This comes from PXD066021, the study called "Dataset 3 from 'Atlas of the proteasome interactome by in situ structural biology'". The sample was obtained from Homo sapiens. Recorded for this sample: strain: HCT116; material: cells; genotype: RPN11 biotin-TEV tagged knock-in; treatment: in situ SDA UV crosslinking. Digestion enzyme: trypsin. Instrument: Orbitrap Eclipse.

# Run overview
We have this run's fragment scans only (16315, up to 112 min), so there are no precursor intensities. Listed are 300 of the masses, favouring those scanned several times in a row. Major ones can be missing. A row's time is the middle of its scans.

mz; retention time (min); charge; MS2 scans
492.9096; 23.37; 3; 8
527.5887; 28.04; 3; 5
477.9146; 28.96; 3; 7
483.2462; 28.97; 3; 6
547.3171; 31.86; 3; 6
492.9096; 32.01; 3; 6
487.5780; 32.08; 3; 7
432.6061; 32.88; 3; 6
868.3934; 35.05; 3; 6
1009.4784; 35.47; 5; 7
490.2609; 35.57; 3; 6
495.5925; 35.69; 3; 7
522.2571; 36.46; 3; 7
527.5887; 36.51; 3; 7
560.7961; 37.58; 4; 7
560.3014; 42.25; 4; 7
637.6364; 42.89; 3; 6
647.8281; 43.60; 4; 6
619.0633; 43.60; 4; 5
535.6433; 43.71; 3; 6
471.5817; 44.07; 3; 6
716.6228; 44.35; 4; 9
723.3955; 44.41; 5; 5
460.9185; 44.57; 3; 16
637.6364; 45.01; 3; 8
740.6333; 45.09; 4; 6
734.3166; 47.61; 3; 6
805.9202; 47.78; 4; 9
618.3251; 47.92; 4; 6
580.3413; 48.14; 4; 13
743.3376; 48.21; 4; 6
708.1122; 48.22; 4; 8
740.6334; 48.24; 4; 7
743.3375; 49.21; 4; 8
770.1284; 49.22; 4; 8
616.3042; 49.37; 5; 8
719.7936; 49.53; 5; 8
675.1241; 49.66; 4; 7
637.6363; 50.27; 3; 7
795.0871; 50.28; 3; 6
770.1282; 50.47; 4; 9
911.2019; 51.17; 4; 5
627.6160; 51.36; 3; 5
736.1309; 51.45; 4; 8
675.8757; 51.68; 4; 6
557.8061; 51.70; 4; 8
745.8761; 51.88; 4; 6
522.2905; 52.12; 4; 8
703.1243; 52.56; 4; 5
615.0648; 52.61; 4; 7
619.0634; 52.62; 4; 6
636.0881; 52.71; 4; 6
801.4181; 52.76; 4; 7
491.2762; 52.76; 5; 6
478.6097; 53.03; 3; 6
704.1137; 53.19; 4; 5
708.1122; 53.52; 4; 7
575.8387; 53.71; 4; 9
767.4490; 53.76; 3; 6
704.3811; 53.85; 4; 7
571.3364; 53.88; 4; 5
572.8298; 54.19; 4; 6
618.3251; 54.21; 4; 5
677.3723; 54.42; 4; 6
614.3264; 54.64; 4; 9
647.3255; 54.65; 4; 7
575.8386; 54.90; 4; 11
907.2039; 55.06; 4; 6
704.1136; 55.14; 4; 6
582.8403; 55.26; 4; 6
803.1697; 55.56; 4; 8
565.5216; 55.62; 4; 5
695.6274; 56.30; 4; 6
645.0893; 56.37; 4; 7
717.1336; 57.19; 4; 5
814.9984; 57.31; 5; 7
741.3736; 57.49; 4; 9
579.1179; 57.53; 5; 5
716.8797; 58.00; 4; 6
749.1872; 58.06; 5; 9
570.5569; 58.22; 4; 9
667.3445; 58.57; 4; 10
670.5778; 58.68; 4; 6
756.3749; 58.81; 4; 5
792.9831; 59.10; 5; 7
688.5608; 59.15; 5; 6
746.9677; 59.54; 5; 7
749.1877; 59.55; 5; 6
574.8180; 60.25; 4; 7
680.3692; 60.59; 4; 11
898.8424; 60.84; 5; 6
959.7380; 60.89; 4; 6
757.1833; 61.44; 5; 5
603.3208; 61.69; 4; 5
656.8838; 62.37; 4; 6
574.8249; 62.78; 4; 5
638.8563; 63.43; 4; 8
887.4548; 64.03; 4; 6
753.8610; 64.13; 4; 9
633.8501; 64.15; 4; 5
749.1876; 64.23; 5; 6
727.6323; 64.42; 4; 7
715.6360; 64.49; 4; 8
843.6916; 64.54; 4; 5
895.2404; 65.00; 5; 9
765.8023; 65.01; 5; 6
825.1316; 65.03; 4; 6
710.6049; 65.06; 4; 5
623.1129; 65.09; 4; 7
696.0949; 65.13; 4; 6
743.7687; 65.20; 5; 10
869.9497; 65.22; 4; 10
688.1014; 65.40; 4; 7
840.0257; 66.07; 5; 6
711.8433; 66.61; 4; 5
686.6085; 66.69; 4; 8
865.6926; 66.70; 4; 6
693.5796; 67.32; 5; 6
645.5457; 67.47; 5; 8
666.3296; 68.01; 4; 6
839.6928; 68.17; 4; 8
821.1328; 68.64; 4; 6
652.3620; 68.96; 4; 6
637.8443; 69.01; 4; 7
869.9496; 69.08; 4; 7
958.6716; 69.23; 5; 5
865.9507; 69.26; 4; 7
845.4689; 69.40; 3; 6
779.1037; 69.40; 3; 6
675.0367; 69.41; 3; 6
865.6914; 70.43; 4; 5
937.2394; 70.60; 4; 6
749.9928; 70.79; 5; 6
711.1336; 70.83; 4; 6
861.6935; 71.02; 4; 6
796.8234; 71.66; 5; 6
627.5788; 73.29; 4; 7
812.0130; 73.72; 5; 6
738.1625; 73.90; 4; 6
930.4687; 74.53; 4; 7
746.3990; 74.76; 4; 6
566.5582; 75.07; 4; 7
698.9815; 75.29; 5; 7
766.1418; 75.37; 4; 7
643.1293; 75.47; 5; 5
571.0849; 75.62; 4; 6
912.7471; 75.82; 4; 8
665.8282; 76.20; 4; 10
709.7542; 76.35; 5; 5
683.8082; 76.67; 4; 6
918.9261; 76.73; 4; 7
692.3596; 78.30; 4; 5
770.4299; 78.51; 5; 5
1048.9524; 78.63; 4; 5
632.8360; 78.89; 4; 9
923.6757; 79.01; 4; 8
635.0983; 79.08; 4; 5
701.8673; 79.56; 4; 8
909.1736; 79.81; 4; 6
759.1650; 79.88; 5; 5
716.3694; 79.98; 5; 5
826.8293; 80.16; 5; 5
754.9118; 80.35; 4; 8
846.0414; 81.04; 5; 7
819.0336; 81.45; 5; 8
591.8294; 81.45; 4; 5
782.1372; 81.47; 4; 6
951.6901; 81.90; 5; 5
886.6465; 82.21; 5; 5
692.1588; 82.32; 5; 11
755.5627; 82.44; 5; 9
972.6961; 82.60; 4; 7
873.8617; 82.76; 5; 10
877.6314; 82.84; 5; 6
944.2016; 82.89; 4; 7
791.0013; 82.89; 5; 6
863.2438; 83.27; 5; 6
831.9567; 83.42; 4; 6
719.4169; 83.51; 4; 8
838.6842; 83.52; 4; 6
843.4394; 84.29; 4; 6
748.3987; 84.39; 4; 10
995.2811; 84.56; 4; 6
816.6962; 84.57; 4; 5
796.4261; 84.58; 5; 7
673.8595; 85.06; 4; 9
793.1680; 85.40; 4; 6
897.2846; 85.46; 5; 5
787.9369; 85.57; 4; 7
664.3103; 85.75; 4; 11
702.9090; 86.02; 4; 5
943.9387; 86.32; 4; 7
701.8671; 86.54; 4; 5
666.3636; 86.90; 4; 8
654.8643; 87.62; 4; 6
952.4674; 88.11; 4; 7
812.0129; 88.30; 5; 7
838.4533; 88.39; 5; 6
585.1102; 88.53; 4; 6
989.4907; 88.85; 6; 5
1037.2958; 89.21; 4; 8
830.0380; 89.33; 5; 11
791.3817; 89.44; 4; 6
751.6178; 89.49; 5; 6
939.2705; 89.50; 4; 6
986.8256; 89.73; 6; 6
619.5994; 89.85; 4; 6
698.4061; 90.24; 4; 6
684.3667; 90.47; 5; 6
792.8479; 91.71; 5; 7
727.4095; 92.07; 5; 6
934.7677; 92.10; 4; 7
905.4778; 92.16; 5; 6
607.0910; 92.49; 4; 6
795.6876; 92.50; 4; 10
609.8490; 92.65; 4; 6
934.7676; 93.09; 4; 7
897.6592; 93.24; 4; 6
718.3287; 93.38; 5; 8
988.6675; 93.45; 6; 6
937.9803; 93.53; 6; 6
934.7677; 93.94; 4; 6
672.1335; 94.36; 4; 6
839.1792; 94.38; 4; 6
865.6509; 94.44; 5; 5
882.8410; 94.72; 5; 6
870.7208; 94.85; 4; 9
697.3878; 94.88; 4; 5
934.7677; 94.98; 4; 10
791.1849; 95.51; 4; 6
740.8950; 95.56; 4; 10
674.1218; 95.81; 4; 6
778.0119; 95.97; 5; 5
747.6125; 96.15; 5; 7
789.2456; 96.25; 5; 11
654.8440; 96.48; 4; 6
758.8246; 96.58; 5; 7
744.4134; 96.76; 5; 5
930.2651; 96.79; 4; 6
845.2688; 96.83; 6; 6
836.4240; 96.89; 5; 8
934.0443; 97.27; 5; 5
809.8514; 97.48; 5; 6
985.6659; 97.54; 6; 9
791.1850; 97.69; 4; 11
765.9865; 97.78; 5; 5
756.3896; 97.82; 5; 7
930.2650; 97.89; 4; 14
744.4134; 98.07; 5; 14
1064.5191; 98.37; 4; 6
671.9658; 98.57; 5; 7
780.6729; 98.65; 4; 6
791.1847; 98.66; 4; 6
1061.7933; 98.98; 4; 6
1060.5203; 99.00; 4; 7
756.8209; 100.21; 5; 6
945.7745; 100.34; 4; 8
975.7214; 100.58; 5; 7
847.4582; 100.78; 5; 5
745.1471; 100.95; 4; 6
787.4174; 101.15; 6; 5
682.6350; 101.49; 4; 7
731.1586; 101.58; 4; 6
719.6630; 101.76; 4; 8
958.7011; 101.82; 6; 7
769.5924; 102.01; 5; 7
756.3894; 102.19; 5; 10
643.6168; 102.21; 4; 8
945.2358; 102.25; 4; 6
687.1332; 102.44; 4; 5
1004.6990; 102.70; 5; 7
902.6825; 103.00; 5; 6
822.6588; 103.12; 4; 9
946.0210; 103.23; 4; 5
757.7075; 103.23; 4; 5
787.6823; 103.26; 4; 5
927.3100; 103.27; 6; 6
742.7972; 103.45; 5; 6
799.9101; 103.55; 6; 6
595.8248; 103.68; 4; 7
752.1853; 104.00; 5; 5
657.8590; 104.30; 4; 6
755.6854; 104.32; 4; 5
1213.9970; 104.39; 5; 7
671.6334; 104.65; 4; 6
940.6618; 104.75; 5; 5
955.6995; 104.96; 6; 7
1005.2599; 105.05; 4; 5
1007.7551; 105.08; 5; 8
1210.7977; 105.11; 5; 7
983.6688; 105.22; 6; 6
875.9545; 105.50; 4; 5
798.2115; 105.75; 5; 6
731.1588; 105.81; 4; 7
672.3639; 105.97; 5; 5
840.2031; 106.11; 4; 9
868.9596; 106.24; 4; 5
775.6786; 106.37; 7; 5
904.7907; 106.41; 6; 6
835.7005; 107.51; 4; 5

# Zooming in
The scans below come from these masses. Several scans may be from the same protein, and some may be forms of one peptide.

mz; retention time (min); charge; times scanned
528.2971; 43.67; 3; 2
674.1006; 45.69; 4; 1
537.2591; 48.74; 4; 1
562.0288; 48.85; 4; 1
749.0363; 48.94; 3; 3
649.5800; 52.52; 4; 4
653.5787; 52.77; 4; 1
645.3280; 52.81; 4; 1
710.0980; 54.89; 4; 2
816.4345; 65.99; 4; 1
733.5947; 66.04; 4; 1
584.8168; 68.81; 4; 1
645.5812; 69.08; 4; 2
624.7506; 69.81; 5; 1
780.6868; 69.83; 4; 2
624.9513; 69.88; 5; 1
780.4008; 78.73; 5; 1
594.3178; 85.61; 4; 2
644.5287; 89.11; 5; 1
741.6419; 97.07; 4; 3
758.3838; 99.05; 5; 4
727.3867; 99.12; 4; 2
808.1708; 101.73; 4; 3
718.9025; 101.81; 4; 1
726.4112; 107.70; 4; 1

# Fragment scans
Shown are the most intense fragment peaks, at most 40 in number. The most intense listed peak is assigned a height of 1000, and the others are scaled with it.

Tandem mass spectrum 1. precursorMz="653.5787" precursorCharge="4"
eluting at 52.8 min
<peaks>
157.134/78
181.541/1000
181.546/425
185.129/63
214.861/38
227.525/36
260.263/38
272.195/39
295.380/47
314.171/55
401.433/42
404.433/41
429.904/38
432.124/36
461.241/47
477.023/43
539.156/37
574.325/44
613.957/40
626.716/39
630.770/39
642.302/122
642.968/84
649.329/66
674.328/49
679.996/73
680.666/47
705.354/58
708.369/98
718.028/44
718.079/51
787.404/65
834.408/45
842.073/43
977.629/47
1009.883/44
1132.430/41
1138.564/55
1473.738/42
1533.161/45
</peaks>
Candidate sequences:
- LAEFIIGM(ox)M(ox)GTLC(cam)APARDEEVKK, strong
Marked peaks: 642.302 y17^3+, 708.369 y12^2+, 157.134 a2, 679.996 y18^3+, 649.329 parent-17^4+, 787.404 y14^2+, 185.129 b2, 314.171 b3, 461.241 b4, 574.325 b5

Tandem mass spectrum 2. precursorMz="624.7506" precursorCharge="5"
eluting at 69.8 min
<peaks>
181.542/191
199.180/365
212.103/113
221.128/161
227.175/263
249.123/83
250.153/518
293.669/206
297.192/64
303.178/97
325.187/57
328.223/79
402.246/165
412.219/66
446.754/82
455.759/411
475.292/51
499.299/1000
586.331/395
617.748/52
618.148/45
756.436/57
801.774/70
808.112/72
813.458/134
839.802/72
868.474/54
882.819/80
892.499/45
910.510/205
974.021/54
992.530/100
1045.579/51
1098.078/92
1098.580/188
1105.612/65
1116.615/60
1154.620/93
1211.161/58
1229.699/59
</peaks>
Candidate sequences:
- ILTFLETYLASGHQKPLPTVPGGLSPVQR, strong
Marked peaks: 499.299 y4, 250.153 y4^2+, 455.759 y9^2+, 586.331 y5, 199.180 a2, 227.175 b2, 293.669 y5^2+, 910.510 y9, 402.246 y3, 221.128 internal TF-28, 813.458 y8, 212.103 internal PGG, 303.178 y2, 249.123 internal TF, 446.754 y9-18^2+, 328.223 b3, 801.774 y23^3+, 412.219 internal SPVQ, 1105.612 b20^2+, 1211.161 b23^2+, 325.187 internal PVQ, 756.436 y7, 475.292 b4, 892.499 y9-18

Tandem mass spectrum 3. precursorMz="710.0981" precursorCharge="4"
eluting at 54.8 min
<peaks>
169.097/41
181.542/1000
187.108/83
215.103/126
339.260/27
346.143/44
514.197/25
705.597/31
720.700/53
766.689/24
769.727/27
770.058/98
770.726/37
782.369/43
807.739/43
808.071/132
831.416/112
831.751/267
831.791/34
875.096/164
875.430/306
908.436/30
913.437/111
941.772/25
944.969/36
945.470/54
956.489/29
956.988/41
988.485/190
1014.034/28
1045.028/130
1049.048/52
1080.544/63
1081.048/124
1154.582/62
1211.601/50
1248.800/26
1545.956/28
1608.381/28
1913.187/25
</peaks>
Candidate sequences:
- VDMANFAISSIRPHLM(ox)QQSVEYER, strong
Marked peaks: 875.430 y22^3+ M+1, 831.751 y21^3+ M+1, 988.485 y16^2+, 875.096 y22^3+, 1045.028 y17^2+, 215.103 b2, 1081.048 y18^2+ M+1, 831.416 y21^3+, 913.437 y23^3+, 187.108 a2, 1080.544 y18^2+, 945.470 y15^2+ M+1, 720.700 y18^3+, 346.143 b3, 807.739 y20^3+, 782.369 y6, 956.988 y16-64^2+ M+1, 944.969 y15^2+, 705.597 parent-18^4+, 956.489 y16-64^2+, 769.727 y19^3+, 514.197 b5-17

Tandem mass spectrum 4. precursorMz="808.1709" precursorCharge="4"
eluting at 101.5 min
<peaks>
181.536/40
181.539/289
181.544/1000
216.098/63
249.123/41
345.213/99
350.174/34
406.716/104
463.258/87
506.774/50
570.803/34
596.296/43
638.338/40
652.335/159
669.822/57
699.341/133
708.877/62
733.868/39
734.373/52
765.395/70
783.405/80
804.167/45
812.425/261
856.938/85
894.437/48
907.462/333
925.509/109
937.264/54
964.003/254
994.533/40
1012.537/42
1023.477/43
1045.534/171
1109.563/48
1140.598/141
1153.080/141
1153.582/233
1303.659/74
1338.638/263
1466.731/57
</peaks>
Candidate sequences:
- GRDLEQILSQYITFVKPAFEEFC(cam)LPTK, very strong
Marked peaks: 907.462 y15^2+, 1338.638 y11, 812.425 b7, 964.003 y16^2+, 1153.582 y19^2+ M+1, 1045.534 y17^2+, 652.335 b11^2+, 1140.598 b10, 1153.080 y19^2+, 699.341 b6, 925.509 b8, 406.716 b7^2+, 345.213 y3, 463.258 b8^2+, 856.938 y14^2+, 783.405 y13^2+, 1303.659 b11, 765.395 y6, 216.098 internal SQ, 708.877 b12^2+, 1466.731 y12, 669.822 y11^2+, 734.373 y12^2+ M+1, 506.774 b9^2+, 1109.563 y18^2+, 894.437 y7, 1023.477 y8, 1012.537 b9, 249.123 internal TF, 994.533 b9-18, 733.868 y12^2+, 350.174 b6^2+, 570.803 b10^2+

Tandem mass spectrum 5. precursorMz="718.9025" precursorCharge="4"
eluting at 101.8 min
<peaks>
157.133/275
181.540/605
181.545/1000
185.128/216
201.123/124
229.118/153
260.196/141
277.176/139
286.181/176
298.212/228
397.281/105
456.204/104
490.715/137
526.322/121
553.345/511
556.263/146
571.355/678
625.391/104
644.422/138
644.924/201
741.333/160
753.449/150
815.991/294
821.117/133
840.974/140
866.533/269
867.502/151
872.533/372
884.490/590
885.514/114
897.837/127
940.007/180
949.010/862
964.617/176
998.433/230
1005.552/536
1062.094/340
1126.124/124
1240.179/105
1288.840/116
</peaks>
Candidate sequences:
- THLC(cam)SAATSSLLDIDPLILIHLLDLK, weak
Marked peaks: 872.533 y15^2+, 815.991 y14^2+, 998.433 b10-18, 644.924 y11^2+ M+1, 964.617 y8, 741.333 b7, 556.263 b11-18^2+, 260.196 y2, 644.422 y11^2+, 456.204 b9-18^2+

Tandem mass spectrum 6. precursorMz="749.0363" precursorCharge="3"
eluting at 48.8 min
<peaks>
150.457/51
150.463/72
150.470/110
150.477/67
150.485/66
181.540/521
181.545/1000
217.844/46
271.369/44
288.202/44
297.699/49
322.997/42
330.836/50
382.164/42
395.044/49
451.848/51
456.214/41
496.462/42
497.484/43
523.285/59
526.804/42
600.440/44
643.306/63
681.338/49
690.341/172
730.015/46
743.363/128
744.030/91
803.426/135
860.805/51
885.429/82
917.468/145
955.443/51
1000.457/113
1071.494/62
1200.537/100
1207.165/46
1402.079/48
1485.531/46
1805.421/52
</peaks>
Candidate sequences:
- RLDEELEDAEKNLGESEIR, very strong
Marked peaks: 690.341 y6, 917.468 y8, 803.426 y7, 743.363 parent-17^3+, 1000.457 b8, 1200.537 b10, 885.429 b7, 643.306 b5, 1071.494 b9, 523.285 y9^2+, 288.202 y2

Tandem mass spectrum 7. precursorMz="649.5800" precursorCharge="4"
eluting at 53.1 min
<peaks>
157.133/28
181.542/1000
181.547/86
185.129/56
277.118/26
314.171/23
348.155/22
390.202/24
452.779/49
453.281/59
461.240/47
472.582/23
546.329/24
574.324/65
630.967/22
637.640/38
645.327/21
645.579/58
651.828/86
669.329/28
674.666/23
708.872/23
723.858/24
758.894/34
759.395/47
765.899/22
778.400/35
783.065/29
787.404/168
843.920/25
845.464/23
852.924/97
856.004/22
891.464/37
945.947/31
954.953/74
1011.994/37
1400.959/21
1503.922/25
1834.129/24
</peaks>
Against scan 1, this peptide measures about 15.99 Da lighter. Recurring here: that scan's b2, b3, b4, b5 and y14^2+. Moved by the same mass, divided by the ion's charge: that scan's y18^3+ to 674.666.
Candidate sequences:
- LAEFIIGM(ox)MGTLC(cam)APARDEEVKK, strong
Marked peaks: 787.404 y14^2+, 852.924 y15^2+, 651.828 y11^2+, 954.953 y17^2+, 574.324 b5, 645.579 parent-17^4+ M+1, 185.129 b2, 461.240 b4, 759.395 y13^2+ M+1, 891.464 b8, 778.400 y14-18^2+, 758.894 y13^2+, 945.947 y17-18^2+, 157.133 a2, 843.920 y15-18^2+, 546.329 a5, 390.202 internal EFI, 314.171 b3, 472.582 y12^3+, 674.666 y18^3+, 348.155 internal AEF, 645.327 parent-17^4+

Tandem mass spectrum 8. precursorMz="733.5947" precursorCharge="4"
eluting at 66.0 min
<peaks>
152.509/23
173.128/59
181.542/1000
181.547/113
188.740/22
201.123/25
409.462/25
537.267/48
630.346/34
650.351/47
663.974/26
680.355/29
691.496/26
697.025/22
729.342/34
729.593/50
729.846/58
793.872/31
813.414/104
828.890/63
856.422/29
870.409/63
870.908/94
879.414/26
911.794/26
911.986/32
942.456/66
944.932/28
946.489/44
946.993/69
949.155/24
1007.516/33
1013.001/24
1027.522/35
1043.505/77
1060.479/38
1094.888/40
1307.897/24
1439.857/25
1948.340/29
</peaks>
Candidate sequences:
- KC(cam)C(cam)PGSPDIDKLDVATMTEYLNFEK, strong
Marked peaks: 813.414 y6, 870.908 b16-17^2+, 1043.505 y8, 942.456 y7, 828.890 b15^2+, 870.409 b16-18^2+, 729.846 parent-17^4+ M+2, 729.593 parent-17^4+ M+1, 537.267 y4, 650.351 y5, 729.342 parent-17^4+, 944.932 b17^2+, 879.414 b16^2+, 663.974 b18^3+

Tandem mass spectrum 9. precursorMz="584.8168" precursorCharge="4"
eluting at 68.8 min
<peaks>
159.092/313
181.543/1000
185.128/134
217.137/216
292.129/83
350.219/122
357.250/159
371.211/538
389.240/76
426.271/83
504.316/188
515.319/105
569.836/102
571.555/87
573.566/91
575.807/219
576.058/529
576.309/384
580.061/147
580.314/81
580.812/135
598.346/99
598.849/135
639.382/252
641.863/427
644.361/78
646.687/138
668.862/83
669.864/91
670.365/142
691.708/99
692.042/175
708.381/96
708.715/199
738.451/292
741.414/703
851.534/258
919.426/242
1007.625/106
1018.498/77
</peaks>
Candidate sequences: unassigned

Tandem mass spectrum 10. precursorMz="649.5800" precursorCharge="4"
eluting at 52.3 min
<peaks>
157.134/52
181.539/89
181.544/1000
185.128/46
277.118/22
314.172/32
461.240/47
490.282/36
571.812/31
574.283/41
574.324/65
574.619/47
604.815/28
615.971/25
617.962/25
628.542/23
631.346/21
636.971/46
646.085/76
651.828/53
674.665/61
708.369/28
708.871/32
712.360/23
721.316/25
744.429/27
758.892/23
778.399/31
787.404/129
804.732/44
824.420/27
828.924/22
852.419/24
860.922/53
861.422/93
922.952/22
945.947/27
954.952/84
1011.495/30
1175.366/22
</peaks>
The same precursor as scan 7. A modification may sit on another residue here, which would move the fragments between the two sites. Shared peaks include scan 7's b3, b4, b5, y11^2+, y13^2+, y14^2+, y17^2+ and y18^3+.
Candidate sequences:
- LAEFIIGMM(ox)GTLC(cam)APARDEEVKK, strong
- LAEFIIGM(ox)MGTLC(cam)APARDEEVKK, very weak
The fragments leave the site open.
Marked peaks for the leading candidate: 787.404 y14^2+, 861.422 y15^2+ M+1, 954.952 y17^2+, 574.324 b5, 674.665 y18^3+, 651.828 y11^2+, 860.922 y15^2+, 157.134 a2, 574.619 y15^3+ M+1, 461.240 b4, 185.128 b2, 636.971 y17^3+, 574.283 y15^3+, 708.871 y12^2+ M+1, 314.172 b3, 571.812 y10^2+, 778.399 y14-18^2+, 1011.495 y18^2+, 708.369 y12^2+, 945.947 y17-18^2+, 744.429 b7, 617.962 y16^3+, 758.892 y13^2+, 712.360 y19^3+, 922.952 y17-64^2+, 828.924 y15-64^2+

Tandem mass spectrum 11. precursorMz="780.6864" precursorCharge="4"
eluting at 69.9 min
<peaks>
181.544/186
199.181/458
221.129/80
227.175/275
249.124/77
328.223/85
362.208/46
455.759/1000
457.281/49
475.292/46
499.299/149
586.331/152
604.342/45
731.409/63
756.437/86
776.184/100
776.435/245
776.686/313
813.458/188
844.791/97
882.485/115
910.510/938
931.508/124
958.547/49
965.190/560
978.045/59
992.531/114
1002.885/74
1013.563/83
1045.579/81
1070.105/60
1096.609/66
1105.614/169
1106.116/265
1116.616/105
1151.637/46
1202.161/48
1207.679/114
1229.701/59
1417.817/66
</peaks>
The same neutral mass as scan 2, in a different charge state and at about the same time. The peaks in common include that scan's b4, b20^2+, y4, y5, y7, y8, y9 and y9^2+.
Candidate sequences:
- ILTFLETYLASGHQKPLPTVPGGLSPVQR, very strong
Marked peaks: 455.759 y9^2+, 910.510 y9, 965.190 y27^3+, 199.181 a2, 776.686 parent-17^4+ M+1, 227.175 b2, 1106.116 b20^2+ M+1, 776.435 parent-17^4+, 813.458 y8, 1105.614 b20^2+, 586.331 y5, 499.299 y4, 931.508 y26^3+, 882.485 y25^3+, 1207.679 y12, 776.184 parent-18^4+, 844.791 y24^3+, 756.437 y7, 328.223 b3, 1013.563 y20^2+, 221.129 internal TF-28, 249.124 internal TF, 1002.885 y28^3+, 1096.609 b20-18^2+, 1417.817 y14, 1070.105 y21^2+, 978.045 y19^2+, 457.281 b4-18, 1202.161 y23^2+, 475.292 b4, 362.208 internal LTF, 1151.637 y22^2+, 604.342 y12^2+

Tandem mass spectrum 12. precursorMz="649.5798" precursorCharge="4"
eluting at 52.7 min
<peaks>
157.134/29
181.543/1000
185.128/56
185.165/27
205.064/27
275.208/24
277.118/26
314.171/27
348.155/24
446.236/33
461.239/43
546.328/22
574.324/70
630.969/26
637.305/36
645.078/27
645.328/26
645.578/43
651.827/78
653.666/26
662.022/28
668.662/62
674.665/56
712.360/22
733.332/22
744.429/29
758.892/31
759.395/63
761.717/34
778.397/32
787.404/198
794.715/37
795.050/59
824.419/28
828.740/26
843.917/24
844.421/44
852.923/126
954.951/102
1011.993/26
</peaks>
The same precursor as scan 7 and at about the same time. Recurring here: that scan's b4, b5, y11^2+, y13^2+, y14^2+, y15^2+, y17^2+ and y18^3+.
Candidate sequences:
- LAEFIIGM(ox)MGTLC(cam)APARDEEVKK, very strong
Marked peaks: 787.404 y14^2+, 852.923 y15^2+, 954.951 y17^2+, 651.827 y11^2+, 574.324 b5, 185.128 b2, 674.665 y18^3+, 844.421 y15-18^2+ M+1, 461.239 b4, 645.578 parent-17^4+ M+1, 778.397 y14-18^2+, 758.892 y13^2+, 744.429 b7, 157.134 a2, 645.078 parent-18^4+, 314.171 b3, 645.328 parent-17^4+, 843.917 y15-18^2+, 275.208 y2, 348.155 internal AEF, 546.328 a5, 712.360 y19^3+

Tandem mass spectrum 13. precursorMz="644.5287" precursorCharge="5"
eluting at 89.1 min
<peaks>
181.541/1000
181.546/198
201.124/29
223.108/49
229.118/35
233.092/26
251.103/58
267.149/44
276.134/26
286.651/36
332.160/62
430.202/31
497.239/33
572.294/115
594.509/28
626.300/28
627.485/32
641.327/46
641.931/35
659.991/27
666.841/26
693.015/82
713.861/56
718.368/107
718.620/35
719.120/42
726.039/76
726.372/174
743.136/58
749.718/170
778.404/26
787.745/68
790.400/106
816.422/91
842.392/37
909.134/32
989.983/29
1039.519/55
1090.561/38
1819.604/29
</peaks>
Candidate sequences:
- YSVFFQSLAVVEQEMKKDWLFAPHYR, strong
Marked peaks: 726.372 y17^3+ M+1, 749.718 y18^3+, 572.294 y4, 790.400 y6, 816.422 y20^3+, 693.015 y16^3+, 726.039 y17^3+, 332.160 b3-18, 251.103 b2, 223.108 a2, 286.651 y4^2+, 497.239 b4, 594.509 y24^5+, 626.300 b5-18, 659.991 y15^3+, 666.841 y10^2+, 233.092 b2-18

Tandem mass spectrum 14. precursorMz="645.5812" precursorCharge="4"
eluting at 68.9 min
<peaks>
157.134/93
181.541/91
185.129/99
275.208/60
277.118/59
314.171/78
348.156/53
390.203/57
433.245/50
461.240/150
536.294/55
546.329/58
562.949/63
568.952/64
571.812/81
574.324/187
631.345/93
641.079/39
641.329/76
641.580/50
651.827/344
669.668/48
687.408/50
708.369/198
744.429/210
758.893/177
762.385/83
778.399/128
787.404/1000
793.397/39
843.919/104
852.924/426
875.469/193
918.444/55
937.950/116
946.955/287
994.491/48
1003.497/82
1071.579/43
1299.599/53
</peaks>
Compared with scan 12, the neutral mass is about 15.99 Da lighter. Shared peaks include that scan's b4, b5, b7, y2, y11^2+, y13^2+, y14^2+ and y15^2+. Moved by the same mass, divided by the ion's charge: that scan's y17^2+ to 946.955.
Candidate sequences:
- LAEFIIGMMGTLC(cam)APARDEEVKK, very strong
Marked peaks: 787.404 y14^2+, 852.924 y15^2+, 651.827 y11^2+, 946.955 y17^2+, 744.429 b7, 708.369 y12^2+, 875.469 b8, 574.324 b5, 758.893 y13^2+, 461.240 b4, 778.399 y14-18^2+, 937.950 y17-18^2+, 843.919 y15-18^2+, 185.129 b2, 157.134 a2, 1003.497 y18^2+, 571.812 y10^2+, 314.171 b3, 641.329 parent-17^4+, 568.952 y15^3+, 275.208 y2, 277.118 internal EF, 546.329 a5, 390.203 internal EFI, 536.294 y9^2+, 918.444 y16^2+, 348.156 internal AEF, 641.580 parent-17^4+ M+1, 687.408 b6, 433.245 a4, 994.491 y18-18^2+, 1071.579 y9, 641.079 parent-18^4+

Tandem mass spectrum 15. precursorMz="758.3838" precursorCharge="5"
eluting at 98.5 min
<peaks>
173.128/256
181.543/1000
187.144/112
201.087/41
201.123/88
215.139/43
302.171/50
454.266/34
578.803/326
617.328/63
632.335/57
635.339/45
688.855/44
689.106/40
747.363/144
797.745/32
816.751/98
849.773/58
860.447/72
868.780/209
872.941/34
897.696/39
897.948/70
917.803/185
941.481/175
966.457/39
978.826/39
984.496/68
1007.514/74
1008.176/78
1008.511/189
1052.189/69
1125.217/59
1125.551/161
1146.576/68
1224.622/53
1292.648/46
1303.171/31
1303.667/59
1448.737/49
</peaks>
Candidate sequences:
- SLTLGYMAEAFGVGVEFIDQ(deam)ELSRFIAAGRLHC(cam)K as its M+1 isotope, weak
- SLTLGYMAEAFGVGVEFIDQELSRFIAAGRLHC(cam)K as its M+2 isotope, very weak
Either deamidation, or the instrument picked a heavier isotope.
Marked peaks for the leading candidate: 173.128 a2, 201.123 b2, 617.328 b6-18, 302.171 b3, 635.339 b6, 966.457 b9, 454.266 b5-18

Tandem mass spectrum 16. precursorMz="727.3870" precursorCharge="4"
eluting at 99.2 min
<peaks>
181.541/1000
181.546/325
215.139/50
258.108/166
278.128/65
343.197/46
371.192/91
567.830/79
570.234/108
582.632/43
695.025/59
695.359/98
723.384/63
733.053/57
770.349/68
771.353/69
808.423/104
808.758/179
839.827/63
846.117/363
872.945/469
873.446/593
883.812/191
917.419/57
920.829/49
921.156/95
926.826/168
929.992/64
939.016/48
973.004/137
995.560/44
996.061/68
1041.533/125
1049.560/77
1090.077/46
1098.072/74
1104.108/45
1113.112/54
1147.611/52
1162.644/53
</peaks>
Candidate sequences:
- GAEILEVLHSLPAVRQYLFSLYECR, very strong
Marked peaks: 873.446 y14^2+ M+1, 872.945 y14^2+, 846.117 y21^3+, 883.812 y22^3+, 808.758 y20^3+ M+1, 926.826 y23^3+, 258.108 b3, 973.004 y16^2+, 1041.533 y17^2+, 570.234 y4, 808.423 y20^3+, 371.192 b4, 1049.560 b10, 1098.072 y18^2+, 771.353 y6 M+1, 770.349 y6, 996.061 b18^2+ M+1, 278.128 y2, 917.419 y7, 1162.644 b11, 1147.611 y19^2+, 939.016 b17^2+, 343.197 a4, 995.560 b18^2+

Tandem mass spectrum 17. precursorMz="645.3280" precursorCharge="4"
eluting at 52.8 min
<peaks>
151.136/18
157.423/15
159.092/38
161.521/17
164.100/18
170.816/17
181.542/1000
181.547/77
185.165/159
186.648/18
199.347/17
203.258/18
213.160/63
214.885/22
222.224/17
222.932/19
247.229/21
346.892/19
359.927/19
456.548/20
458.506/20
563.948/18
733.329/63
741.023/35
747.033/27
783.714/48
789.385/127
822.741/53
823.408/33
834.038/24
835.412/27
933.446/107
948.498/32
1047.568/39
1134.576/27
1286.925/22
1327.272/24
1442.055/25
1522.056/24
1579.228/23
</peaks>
Candidate sequences:
- IVGAPMHDLLLWNNATVTTC(cam)HSK, weak
Marked peaks: 185.165 a2, 789.385 y21^3+, 933.446 y8, 213.160 b2, 733.329 y6, 1047.568 b10, 159.092 imm(W)

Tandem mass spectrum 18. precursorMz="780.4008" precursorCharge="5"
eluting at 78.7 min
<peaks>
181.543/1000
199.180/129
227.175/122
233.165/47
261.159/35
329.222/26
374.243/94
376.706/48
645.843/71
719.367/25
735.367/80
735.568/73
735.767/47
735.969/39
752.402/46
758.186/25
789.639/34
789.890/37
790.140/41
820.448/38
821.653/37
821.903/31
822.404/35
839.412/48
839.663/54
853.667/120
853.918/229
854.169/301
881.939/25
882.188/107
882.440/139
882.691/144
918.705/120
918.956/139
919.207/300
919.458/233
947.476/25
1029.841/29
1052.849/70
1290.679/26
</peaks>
Candidate sequences:
- LLFLGAQAYLDHVWDEGC(cam)AVVHLPESPKPGPTGAPR, weak
Marked peaks: 199.180 a2, 227.175 b2, 374.243 b3, 645.843 y13^2+, 376.706 y8^2+, 752.402 y8, 820.448 y16^2+, 1290.679 y13, 719.367 y21^3+

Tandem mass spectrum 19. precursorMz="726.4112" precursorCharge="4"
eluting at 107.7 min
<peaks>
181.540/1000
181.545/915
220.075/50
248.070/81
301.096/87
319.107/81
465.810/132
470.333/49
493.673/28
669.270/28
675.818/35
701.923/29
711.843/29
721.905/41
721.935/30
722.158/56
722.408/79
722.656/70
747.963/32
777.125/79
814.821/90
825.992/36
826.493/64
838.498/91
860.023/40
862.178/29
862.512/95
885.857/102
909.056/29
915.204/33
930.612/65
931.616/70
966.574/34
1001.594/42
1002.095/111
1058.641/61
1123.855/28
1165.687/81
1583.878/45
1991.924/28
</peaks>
Candidate sequences:
- C(cam)SAAALDVLANVFREELLPHLLPLLK, strong
Marked peaks: 465.810 y8^2+, 885.857 y24^3+, 838.498 y22^3+, 814.821 y21^3+, 301.096 b3-18, 248.070 b2, 319.107 b3, 722.408 parent-17^4+ M+1, 777.125 y20^3+, 931.616 y8 M+1, 722.656 parent-17^4+ M+2, 930.612 y8, 722.158 parent-17^4+, 220.075 a2, 470.333 y4, 1001.594 y17^2+, 721.905 parent-18^4+, 862.178 y23^3+, 909.056 y15^2+

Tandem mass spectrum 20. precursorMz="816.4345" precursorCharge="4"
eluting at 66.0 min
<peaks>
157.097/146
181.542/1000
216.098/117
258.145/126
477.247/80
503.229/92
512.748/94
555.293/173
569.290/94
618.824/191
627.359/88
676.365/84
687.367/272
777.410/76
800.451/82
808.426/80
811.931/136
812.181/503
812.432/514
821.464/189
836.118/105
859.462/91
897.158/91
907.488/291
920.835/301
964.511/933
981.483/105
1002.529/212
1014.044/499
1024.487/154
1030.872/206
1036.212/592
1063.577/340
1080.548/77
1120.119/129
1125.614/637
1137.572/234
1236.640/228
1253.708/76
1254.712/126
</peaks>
Candidate sequences:
- GVTNMALAHEIVVNGDFQIKPVELPENSLK, strong
Marked peaks: 964.511 y17^2+, 1125.614 y10, 1036.212 y28^3+, 812.432 parent-17^4+ M+1, 812.181 parent-17^4+, 1014.044 y18^2+, 1063.577 y19^2+, 920.835 y25^3+, 907.488 y16^2+, 687.367 y6, 1137.572 b11, 1236.640 b12, 1002.529 y27^3+, 618.824 b12^2+, 821.464 y14^2+, 1024.487 b10, 157.097 b2, 811.931 parent-18^4+, 1120.119 y20^2+, 258.145 b3, 216.098 internal TN, 569.290 b11^2+, 512.748 b10^2+, 503.229 b5, 859.462 b24^3+, 897.158 y24^3+, 627.359 y11^2+, 676.365 y18^3+, 800.451 y7, 777.410 y28^4+, 1253.708 y11

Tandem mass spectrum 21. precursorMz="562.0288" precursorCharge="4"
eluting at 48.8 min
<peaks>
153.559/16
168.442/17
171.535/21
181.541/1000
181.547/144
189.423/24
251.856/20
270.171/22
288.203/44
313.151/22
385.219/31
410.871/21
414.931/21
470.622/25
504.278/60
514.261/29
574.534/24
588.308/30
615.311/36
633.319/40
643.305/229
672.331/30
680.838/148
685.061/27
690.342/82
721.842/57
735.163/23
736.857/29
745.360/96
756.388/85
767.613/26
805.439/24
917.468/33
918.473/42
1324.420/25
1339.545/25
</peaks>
The same neutral mass as scan 6, in a different charge state and at about the same time. Shared peaks include that scan's b5, y2, y6 and y8.
Candidate sequences:
- RLDEELEDAEKNLGESEIR, very strong
Marked peaks: 643.305 b5, 680.838 y12^2+, 745.360 y13^2+, 756.388 b6, 690.342 y6, 504.278 y4, 721.842 b12^2+, 288.203 y2, 633.319 y5, 615.311 y5-18, 917.468 y8, 385.219 b3, 672.331 y6-18, 514.261 b4, 313.151 b5-18^2+

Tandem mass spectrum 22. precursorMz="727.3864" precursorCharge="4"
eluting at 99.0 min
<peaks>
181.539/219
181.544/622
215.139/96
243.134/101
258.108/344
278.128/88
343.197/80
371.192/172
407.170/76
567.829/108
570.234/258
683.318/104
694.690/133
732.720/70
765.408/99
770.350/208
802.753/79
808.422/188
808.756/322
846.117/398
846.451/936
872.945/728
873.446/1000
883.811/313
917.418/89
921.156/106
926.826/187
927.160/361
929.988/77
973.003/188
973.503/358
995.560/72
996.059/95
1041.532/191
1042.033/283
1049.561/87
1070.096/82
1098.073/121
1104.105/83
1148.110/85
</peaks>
The same precursor as scan 16 and at about the same time. Shared peaks include scan 16's y14^2+, y16^2+, y17^2+, y18^2+, y20^3+, y21^3+, y22^3+ and y23^3+.
Candidate sequences:
- GAEILEVLHSLPAVRQYLFSLYECR, very strong
Marked peaks: 873.446 y14^2+ M+1, 846.451 y21^3+ M+1, 872.945 y14^2+, 846.117 y21^3+, 927.160 y23^3+ M+1, 973.503 y16^2+ M+1, 258.108 b3, 808.756 y20^3+ M+1, 883.811 y22^3+, 1042.033 y17^2+ M+1, 570.234 y4, 770.350 y6, 1041.532 y17^2+, 808.422 y20^3+, 973.003 y16^2+, 926.826 y23^3+, 371.192 b4, 694.690 y17^3+, 1098.073 y18^2+, 683.318 y5, 243.134 internal EI, 765.408 y19^3+, 215.139 internal EI-28, 996.059 b18^2+ M+1, 917.418 y7, 278.128 y2, 1049.561 b10, 1104.105 b20-17^2+, 343.197 a4, 407.170 y3, 995.560 b18^2+

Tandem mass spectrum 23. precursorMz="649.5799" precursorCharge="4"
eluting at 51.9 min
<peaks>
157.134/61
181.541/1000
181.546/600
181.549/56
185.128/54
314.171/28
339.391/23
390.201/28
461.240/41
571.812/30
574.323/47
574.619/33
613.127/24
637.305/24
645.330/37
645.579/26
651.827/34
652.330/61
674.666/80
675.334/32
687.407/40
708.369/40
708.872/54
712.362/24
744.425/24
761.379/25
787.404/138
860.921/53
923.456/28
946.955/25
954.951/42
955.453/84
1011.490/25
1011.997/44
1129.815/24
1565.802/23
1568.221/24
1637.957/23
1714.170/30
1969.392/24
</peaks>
The same precursor as scan 12. A modification may sit on another residue here, which would move the fragments between the two sites. Shared peaks include scan 12's b4, b5, b7, y11^2+, y14^2+, y17^2+, y18^3+ and y19^3+.
Candidate sequences:
- LAEFIIGMM(ox)GTLC(cam)APARDEEVKK, strong
Marked peaks: 787.404 y14^2+, 955.453 y17^2+ M+1, 674.666 y18^3+, 157.134 a2, 708.872 y12^2+ M+1, 185.128 b2, 860.921 y15^2+, 574.323 b5, 1011.997 y18^2+ M+1, 954.951 y17^2+, 461.240 b4, 708.369 y12^2+, 687.407 b6, 651.827 y11^2+, 571.812 y10^2+, 390.201 internal EFI, 314.171 b3, 1011.490 y18^2+, 761.379 y20^3+, 744.425 b7, 712.362 y19^3+

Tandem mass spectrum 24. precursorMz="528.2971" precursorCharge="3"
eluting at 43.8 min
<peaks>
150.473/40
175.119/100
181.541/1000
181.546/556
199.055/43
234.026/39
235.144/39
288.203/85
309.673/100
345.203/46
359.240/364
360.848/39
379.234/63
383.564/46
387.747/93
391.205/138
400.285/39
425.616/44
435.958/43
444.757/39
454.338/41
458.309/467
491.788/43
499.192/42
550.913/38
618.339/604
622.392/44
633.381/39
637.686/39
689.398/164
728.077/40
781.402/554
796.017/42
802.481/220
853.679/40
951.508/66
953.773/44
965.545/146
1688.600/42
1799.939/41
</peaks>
Candidate sequences:
- LKVYQGLYC(cam)VAIR, very strong
Marked peaks: 618.339 y5, 781.402 y6, 458.309 y4, 359.240 y3, 802.481 b7, 689.398 b6, 965.545 b8, 391.205 y6^2+, 309.673 y5^2+, 175.119 y1, 288.203 y2, 951.508 y8, 345.203 b6^2+

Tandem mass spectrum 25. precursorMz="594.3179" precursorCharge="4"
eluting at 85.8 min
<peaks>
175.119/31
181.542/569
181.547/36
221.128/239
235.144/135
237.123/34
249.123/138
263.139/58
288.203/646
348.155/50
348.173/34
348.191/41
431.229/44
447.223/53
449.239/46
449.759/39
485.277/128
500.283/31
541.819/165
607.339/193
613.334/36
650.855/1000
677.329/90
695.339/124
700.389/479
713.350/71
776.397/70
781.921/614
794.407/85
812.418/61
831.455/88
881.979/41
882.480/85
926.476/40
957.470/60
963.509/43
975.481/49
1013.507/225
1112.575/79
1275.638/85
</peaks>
Candidate sequences:
- TFVTYTVYVSMIALERPDLR, very strong
Marked peaks: 650.855 y11^2+, 288.203 y2, 781.921 y13^2+, 700.389 y12^2+, 221.128 a2, 607.339 y10^2+, 541.819 y9^2+, 249.123 b2, 235.144 internal VY-28, 485.277 y8^2+, 695.339 b6-18, 831.455 y14^2+, 882.480 y15^2+ M+1, 794.407 b7-18, 713.350 b6, 812.418 b7, 957.470 b8-18, 263.139 internal VY, 975.481 b8, 449.239 b4, 431.229 b4-18, 963.509 y16^2+, 881.979 y15^2+, 348.191 b3, 449.759 y7^2+, 175.119 y1, 500.283 y4

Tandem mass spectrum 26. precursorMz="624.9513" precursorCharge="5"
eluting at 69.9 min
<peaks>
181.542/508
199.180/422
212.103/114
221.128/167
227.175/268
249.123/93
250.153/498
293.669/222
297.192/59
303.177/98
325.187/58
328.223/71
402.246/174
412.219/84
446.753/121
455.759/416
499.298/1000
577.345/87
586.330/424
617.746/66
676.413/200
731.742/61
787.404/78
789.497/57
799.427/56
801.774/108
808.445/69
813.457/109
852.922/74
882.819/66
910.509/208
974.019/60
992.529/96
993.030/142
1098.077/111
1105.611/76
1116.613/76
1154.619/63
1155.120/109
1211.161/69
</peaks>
Candidate sequences:
- ILTFLETYLASGHQKPLPTVPGGLSPVQR as its M+1 isotope, strong
Marked peaks: 499.298 y4, 250.153 y4^2+, 586.330 y5, 199.180 a2, 455.759 y9^2+, 227.175 b2, 293.669 y5^2+, 910.509 y9, 402.246 y3, 221.128 internal TF-28, 446.753 y9-18^2+, 212.103 internal PGG, 813.457 y8, 801.774 y23^3+, 303.177 y2, 249.123 internal TF, 412.219 internal SPVQ, 1105.611 b20^2+, 328.223 b3, 1211.161 b23^2+, 325.187 internal PVQ

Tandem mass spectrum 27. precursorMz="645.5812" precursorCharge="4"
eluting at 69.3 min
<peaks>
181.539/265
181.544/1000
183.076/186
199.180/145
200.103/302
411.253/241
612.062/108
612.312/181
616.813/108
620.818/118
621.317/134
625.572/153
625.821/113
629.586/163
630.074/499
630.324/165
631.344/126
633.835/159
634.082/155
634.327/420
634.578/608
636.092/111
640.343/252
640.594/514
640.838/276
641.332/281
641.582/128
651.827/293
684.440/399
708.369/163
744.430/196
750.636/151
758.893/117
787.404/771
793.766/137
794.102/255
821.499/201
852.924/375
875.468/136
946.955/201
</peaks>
Same precursor as scan 14 and at about the same time. Shared peaks include scan 14's b7, b8, y11^2+, y12^2+, y13^2+, y14^2+, y15^2+ and y17^2+.
Candidate sequences:
- LAEFIIGMMGTLC(cam)APARDEEVKK, strong
Marked peaks: 787.404 y14^2+, 852.924 y15^2+, 651.827 y11^2+, 946.955 y17^2+, 744.430 b7, 708.369 y12^2+, 875.468 b8, 758.893 y13^2+

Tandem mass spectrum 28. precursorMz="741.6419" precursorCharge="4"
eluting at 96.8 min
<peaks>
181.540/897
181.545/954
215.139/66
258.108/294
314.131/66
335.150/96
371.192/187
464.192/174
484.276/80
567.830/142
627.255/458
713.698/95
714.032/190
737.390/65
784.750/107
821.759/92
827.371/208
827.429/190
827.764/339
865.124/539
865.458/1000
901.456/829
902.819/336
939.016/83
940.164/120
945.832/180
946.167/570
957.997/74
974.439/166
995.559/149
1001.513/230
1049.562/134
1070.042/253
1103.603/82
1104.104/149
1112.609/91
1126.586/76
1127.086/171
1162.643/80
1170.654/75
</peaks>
Against scan 16, this peptide measures about 57.02 Da heavier. Shared peaks include that scan's b3, b4, b10, b11, b17^2+ and b18^2+. Shifted by that mass, divided by the ion's charge: that scan's y2 to 335.150, y4 to 627.255, y6 to 827.371, y7 to 974.439, y14^2+ to 901.456.
Candidate sequences:
- GAEILEVLHSLPAVRQYLFSLYEC(cam)R, very strong
Marked peaks: 865.458 y21^3+ M+1, 901.456 y14^2+, 946.167 y23^3+ M+1, 865.124 y21^3+, 627.255 y4, 827.764 y20^3+ M+1, 902.819 y22^3+, 258.108 b3, 1070.042 y17^2+, 1001.513 y16^2+, 827.371 y6, 714.032 y17^3+ M+1, 827.429 y20^3+, 371.192 b4, 945.832 y23^3+, 464.192 y3, 1127.086 y18^2+ M+1, 974.439 y7, 995.559 b18^2+, 1104.104 b20-17^2+, 1049.562 b10, 335.150 y2, 713.698 y17^3+, 1112.609 b20^2+, 939.016 b17^2+, 1103.603 b20-18^2+, 1162.643 b11, 484.276 b5, 1126.586 y18^2+, 957.997 y15^2+, 314.131 y4^2+, 737.390 parent-17^4+

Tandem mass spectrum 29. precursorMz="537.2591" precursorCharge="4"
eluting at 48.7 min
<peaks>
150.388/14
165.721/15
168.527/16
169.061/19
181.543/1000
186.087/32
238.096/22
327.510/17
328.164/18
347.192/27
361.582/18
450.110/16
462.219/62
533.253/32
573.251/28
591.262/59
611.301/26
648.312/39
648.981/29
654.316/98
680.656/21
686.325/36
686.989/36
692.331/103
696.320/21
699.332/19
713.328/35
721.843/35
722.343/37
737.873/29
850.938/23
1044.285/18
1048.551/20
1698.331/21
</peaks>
Candidate sequences:
- ANEDELKRLDEELEDAEK, strong
Marked peaks: 692.331 y17^3+, 654.316 y16^3+, 462.219 y4, 591.262 y5, 648.312 b11-18^2+, 722.343 b12^2+ M+1, 713.328 b12-17^2+, 721.843 b12^2+, 186.087 b2, 737.873 y12^2+, 573.251 y5-18, 347.192 y3, 611.301 y15^3+, 169.061 b2-17

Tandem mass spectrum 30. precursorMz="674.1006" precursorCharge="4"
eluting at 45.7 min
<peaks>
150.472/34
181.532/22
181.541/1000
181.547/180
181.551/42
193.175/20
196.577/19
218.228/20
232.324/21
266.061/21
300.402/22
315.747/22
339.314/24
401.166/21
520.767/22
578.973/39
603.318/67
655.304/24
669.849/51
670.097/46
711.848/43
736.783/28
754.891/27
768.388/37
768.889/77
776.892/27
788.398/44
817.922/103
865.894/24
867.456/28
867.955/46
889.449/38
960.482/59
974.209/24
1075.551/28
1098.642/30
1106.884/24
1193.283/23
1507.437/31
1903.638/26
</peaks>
Candidate sequences:
- TAHLDEEVNKGDILVVATGQPEMVK, strong
Marked peaks: 817.922 b15^2+, 603.318 y5, 960.482 y9, 669.849 parent-17^4+, 670.097 parent-17^4+ M+1, 867.955 b16^2+ M+1, 788.398 y7, 711.848 b13^2+, 889.449 y8, 768.388 b14^2+, 867.456 b16^2+, 655.304 b12^2+

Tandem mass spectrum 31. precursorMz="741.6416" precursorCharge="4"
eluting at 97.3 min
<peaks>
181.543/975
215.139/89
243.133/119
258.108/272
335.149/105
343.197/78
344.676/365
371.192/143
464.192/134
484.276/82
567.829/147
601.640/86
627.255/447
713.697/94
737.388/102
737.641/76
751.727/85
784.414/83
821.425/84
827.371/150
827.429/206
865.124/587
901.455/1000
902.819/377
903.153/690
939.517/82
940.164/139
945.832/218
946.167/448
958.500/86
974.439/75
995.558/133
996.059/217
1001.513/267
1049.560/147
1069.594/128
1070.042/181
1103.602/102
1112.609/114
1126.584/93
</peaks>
The same precursor as scan 28 and at about the same time. Shared peaks include that scan's y16^2+, y17^2+, y17^3+, y18^2+, y20^3+, y21^3+, y22^3+ and y23^3+.
Candidate sequences:
- GAEILEVLHSLPAVRQYLFSLYEC(cam)R, very strong
Marked peaks: 901.455 y14^2+, 903.153 y22^3+ M+1, 865.124 y21^3+, 946.167 y23^3+ M+1, 627.255 y4, 902.819 y22^3+, 258.108 b3, 1001.513 y16^2+, 945.832 y23^3+, 996.059 b18^2+ M+1, 827.429 y20^3+, 1070.042 y17^2+, 827.371 y6, 1049.560 b10, 371.192 b4, 464.192 y3, 995.558 b18^2+, 243.133 internal EI, 1112.609 b20^2+, 335.149 y2, 1103.602 b20-18^2+, 737.388 parent-17^4+, 713.697 y17^3+, 1126.584 y18^2+, 215.139 internal EI-28, 784.414 y19^3+, 484.276 b5, 343.197 a4, 737.641 parent-17^4+ M+1, 974.439 y7

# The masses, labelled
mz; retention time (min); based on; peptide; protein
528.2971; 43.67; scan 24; LKVYQGLYC(cam)VAIR; PSMD6
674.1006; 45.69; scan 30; TAHLDEEVNKGDILVVATGQPEMVK; MTHFD1
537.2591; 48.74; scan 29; ANEDELKRLDEELEDAEK; PSMD6
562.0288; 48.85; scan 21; RLDEELEDAEKNLGESEIR; PSMD6
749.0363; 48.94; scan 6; RLDEELEDAEKNLGESEIR; PSMD6
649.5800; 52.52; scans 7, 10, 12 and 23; LAEFIIGM(ox)MGTLC(cam)APARDEEVKK; TCP11L1
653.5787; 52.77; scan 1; LAEFIIGM(ox)M(ox)GTLC(cam)APARDEEVKK; TCP11L1
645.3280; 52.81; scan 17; IVGAPMHDLLLWNNATVTTC(cam)HSK (uncertain); MTHFD1, if the peptide is right
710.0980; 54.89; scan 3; VDMANFAISSIRPHLM(ox)QQSVEYER; TCP11L1
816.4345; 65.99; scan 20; GVTNMALAHEIVVNGDFQIKPVELPENSLK; TCP11L1
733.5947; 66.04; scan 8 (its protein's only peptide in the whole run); KC(cam)C(cam)PGSPDIDKLDVATMTEYLNFEK; ESRP1 (rests on one peptide)
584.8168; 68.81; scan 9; unknown; -
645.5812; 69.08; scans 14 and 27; LAEFIIGMMGTLC(cam)APARDEEVKK; TCP11L1
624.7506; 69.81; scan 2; ILTFLETYLASGHQKPLPTVPGGLSPVQR; TCP11L1
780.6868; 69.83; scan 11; ILTFLETYLASGHQKPLPTVPGGLSPVQR; TCP11L1
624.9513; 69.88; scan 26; ILTFLETYLASGHQKPLPTVPGGLSPVQR as its M+1 isotope; TCP11L1
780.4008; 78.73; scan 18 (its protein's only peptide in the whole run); LLFLGAQAYLDHVWDEGC(cam)AVVHLPESPKPGPTGAPR (uncertain); SIVA1, if the peptide is right (rests on one peptide)
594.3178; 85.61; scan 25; TFVTYTVYVSMIALERPDLR; PSMD6
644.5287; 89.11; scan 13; YSVFFQSLAVVEQEMKKDWLFAPHYR; PSMD6
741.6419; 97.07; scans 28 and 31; GAEILEVLHSLPAVRQYLFSLYEC(cam)R; PSMD6
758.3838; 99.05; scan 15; SLTLGYMAEAFGVGVEFIDQ(deam)ELSRFIAAGRLHC(cam)K as its M+1 isotope (only a guess); PSMD6, if the peptide is right
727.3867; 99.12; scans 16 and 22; GAEILEVLHSLPAVRQYLFSLYECR; PSMD6
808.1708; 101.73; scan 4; GRDLEQILSQYITFVKPAFEEFC(cam)LPTK; UCK2
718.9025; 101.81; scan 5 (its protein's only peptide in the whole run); THLC(cam)SAATSSLLDIDPLILIHLLDLK (uncertain); TRIM37, if the peptide is right (rests on one peptide)
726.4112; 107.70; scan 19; C(cam)SAAALDVLANVFREELLPHLLPLLK; TNPO2

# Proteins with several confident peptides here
- Scans 1, 2, 3, 7, 10, 11, 12, 14, 20, 23, 26 and 27: 4 peptides of T-complex protein 11-like protein 1 (TCP11L1, Q9NUJ3). These scans cover residues 72-101, 179-201, 224-247 and 446-474 of its 509 residues.
- Scans 6, 13, 16, 21, 22, 24, 25, 28, 29 and 31: 6 peptides of 26S proteasome non-ATPase regulatory subunit 6 (PSMD6, Q15008). These scans cover residues 76-101, 180-192, 218-237 and 243-293 of its 389 residues. Scan 15 may belong here too.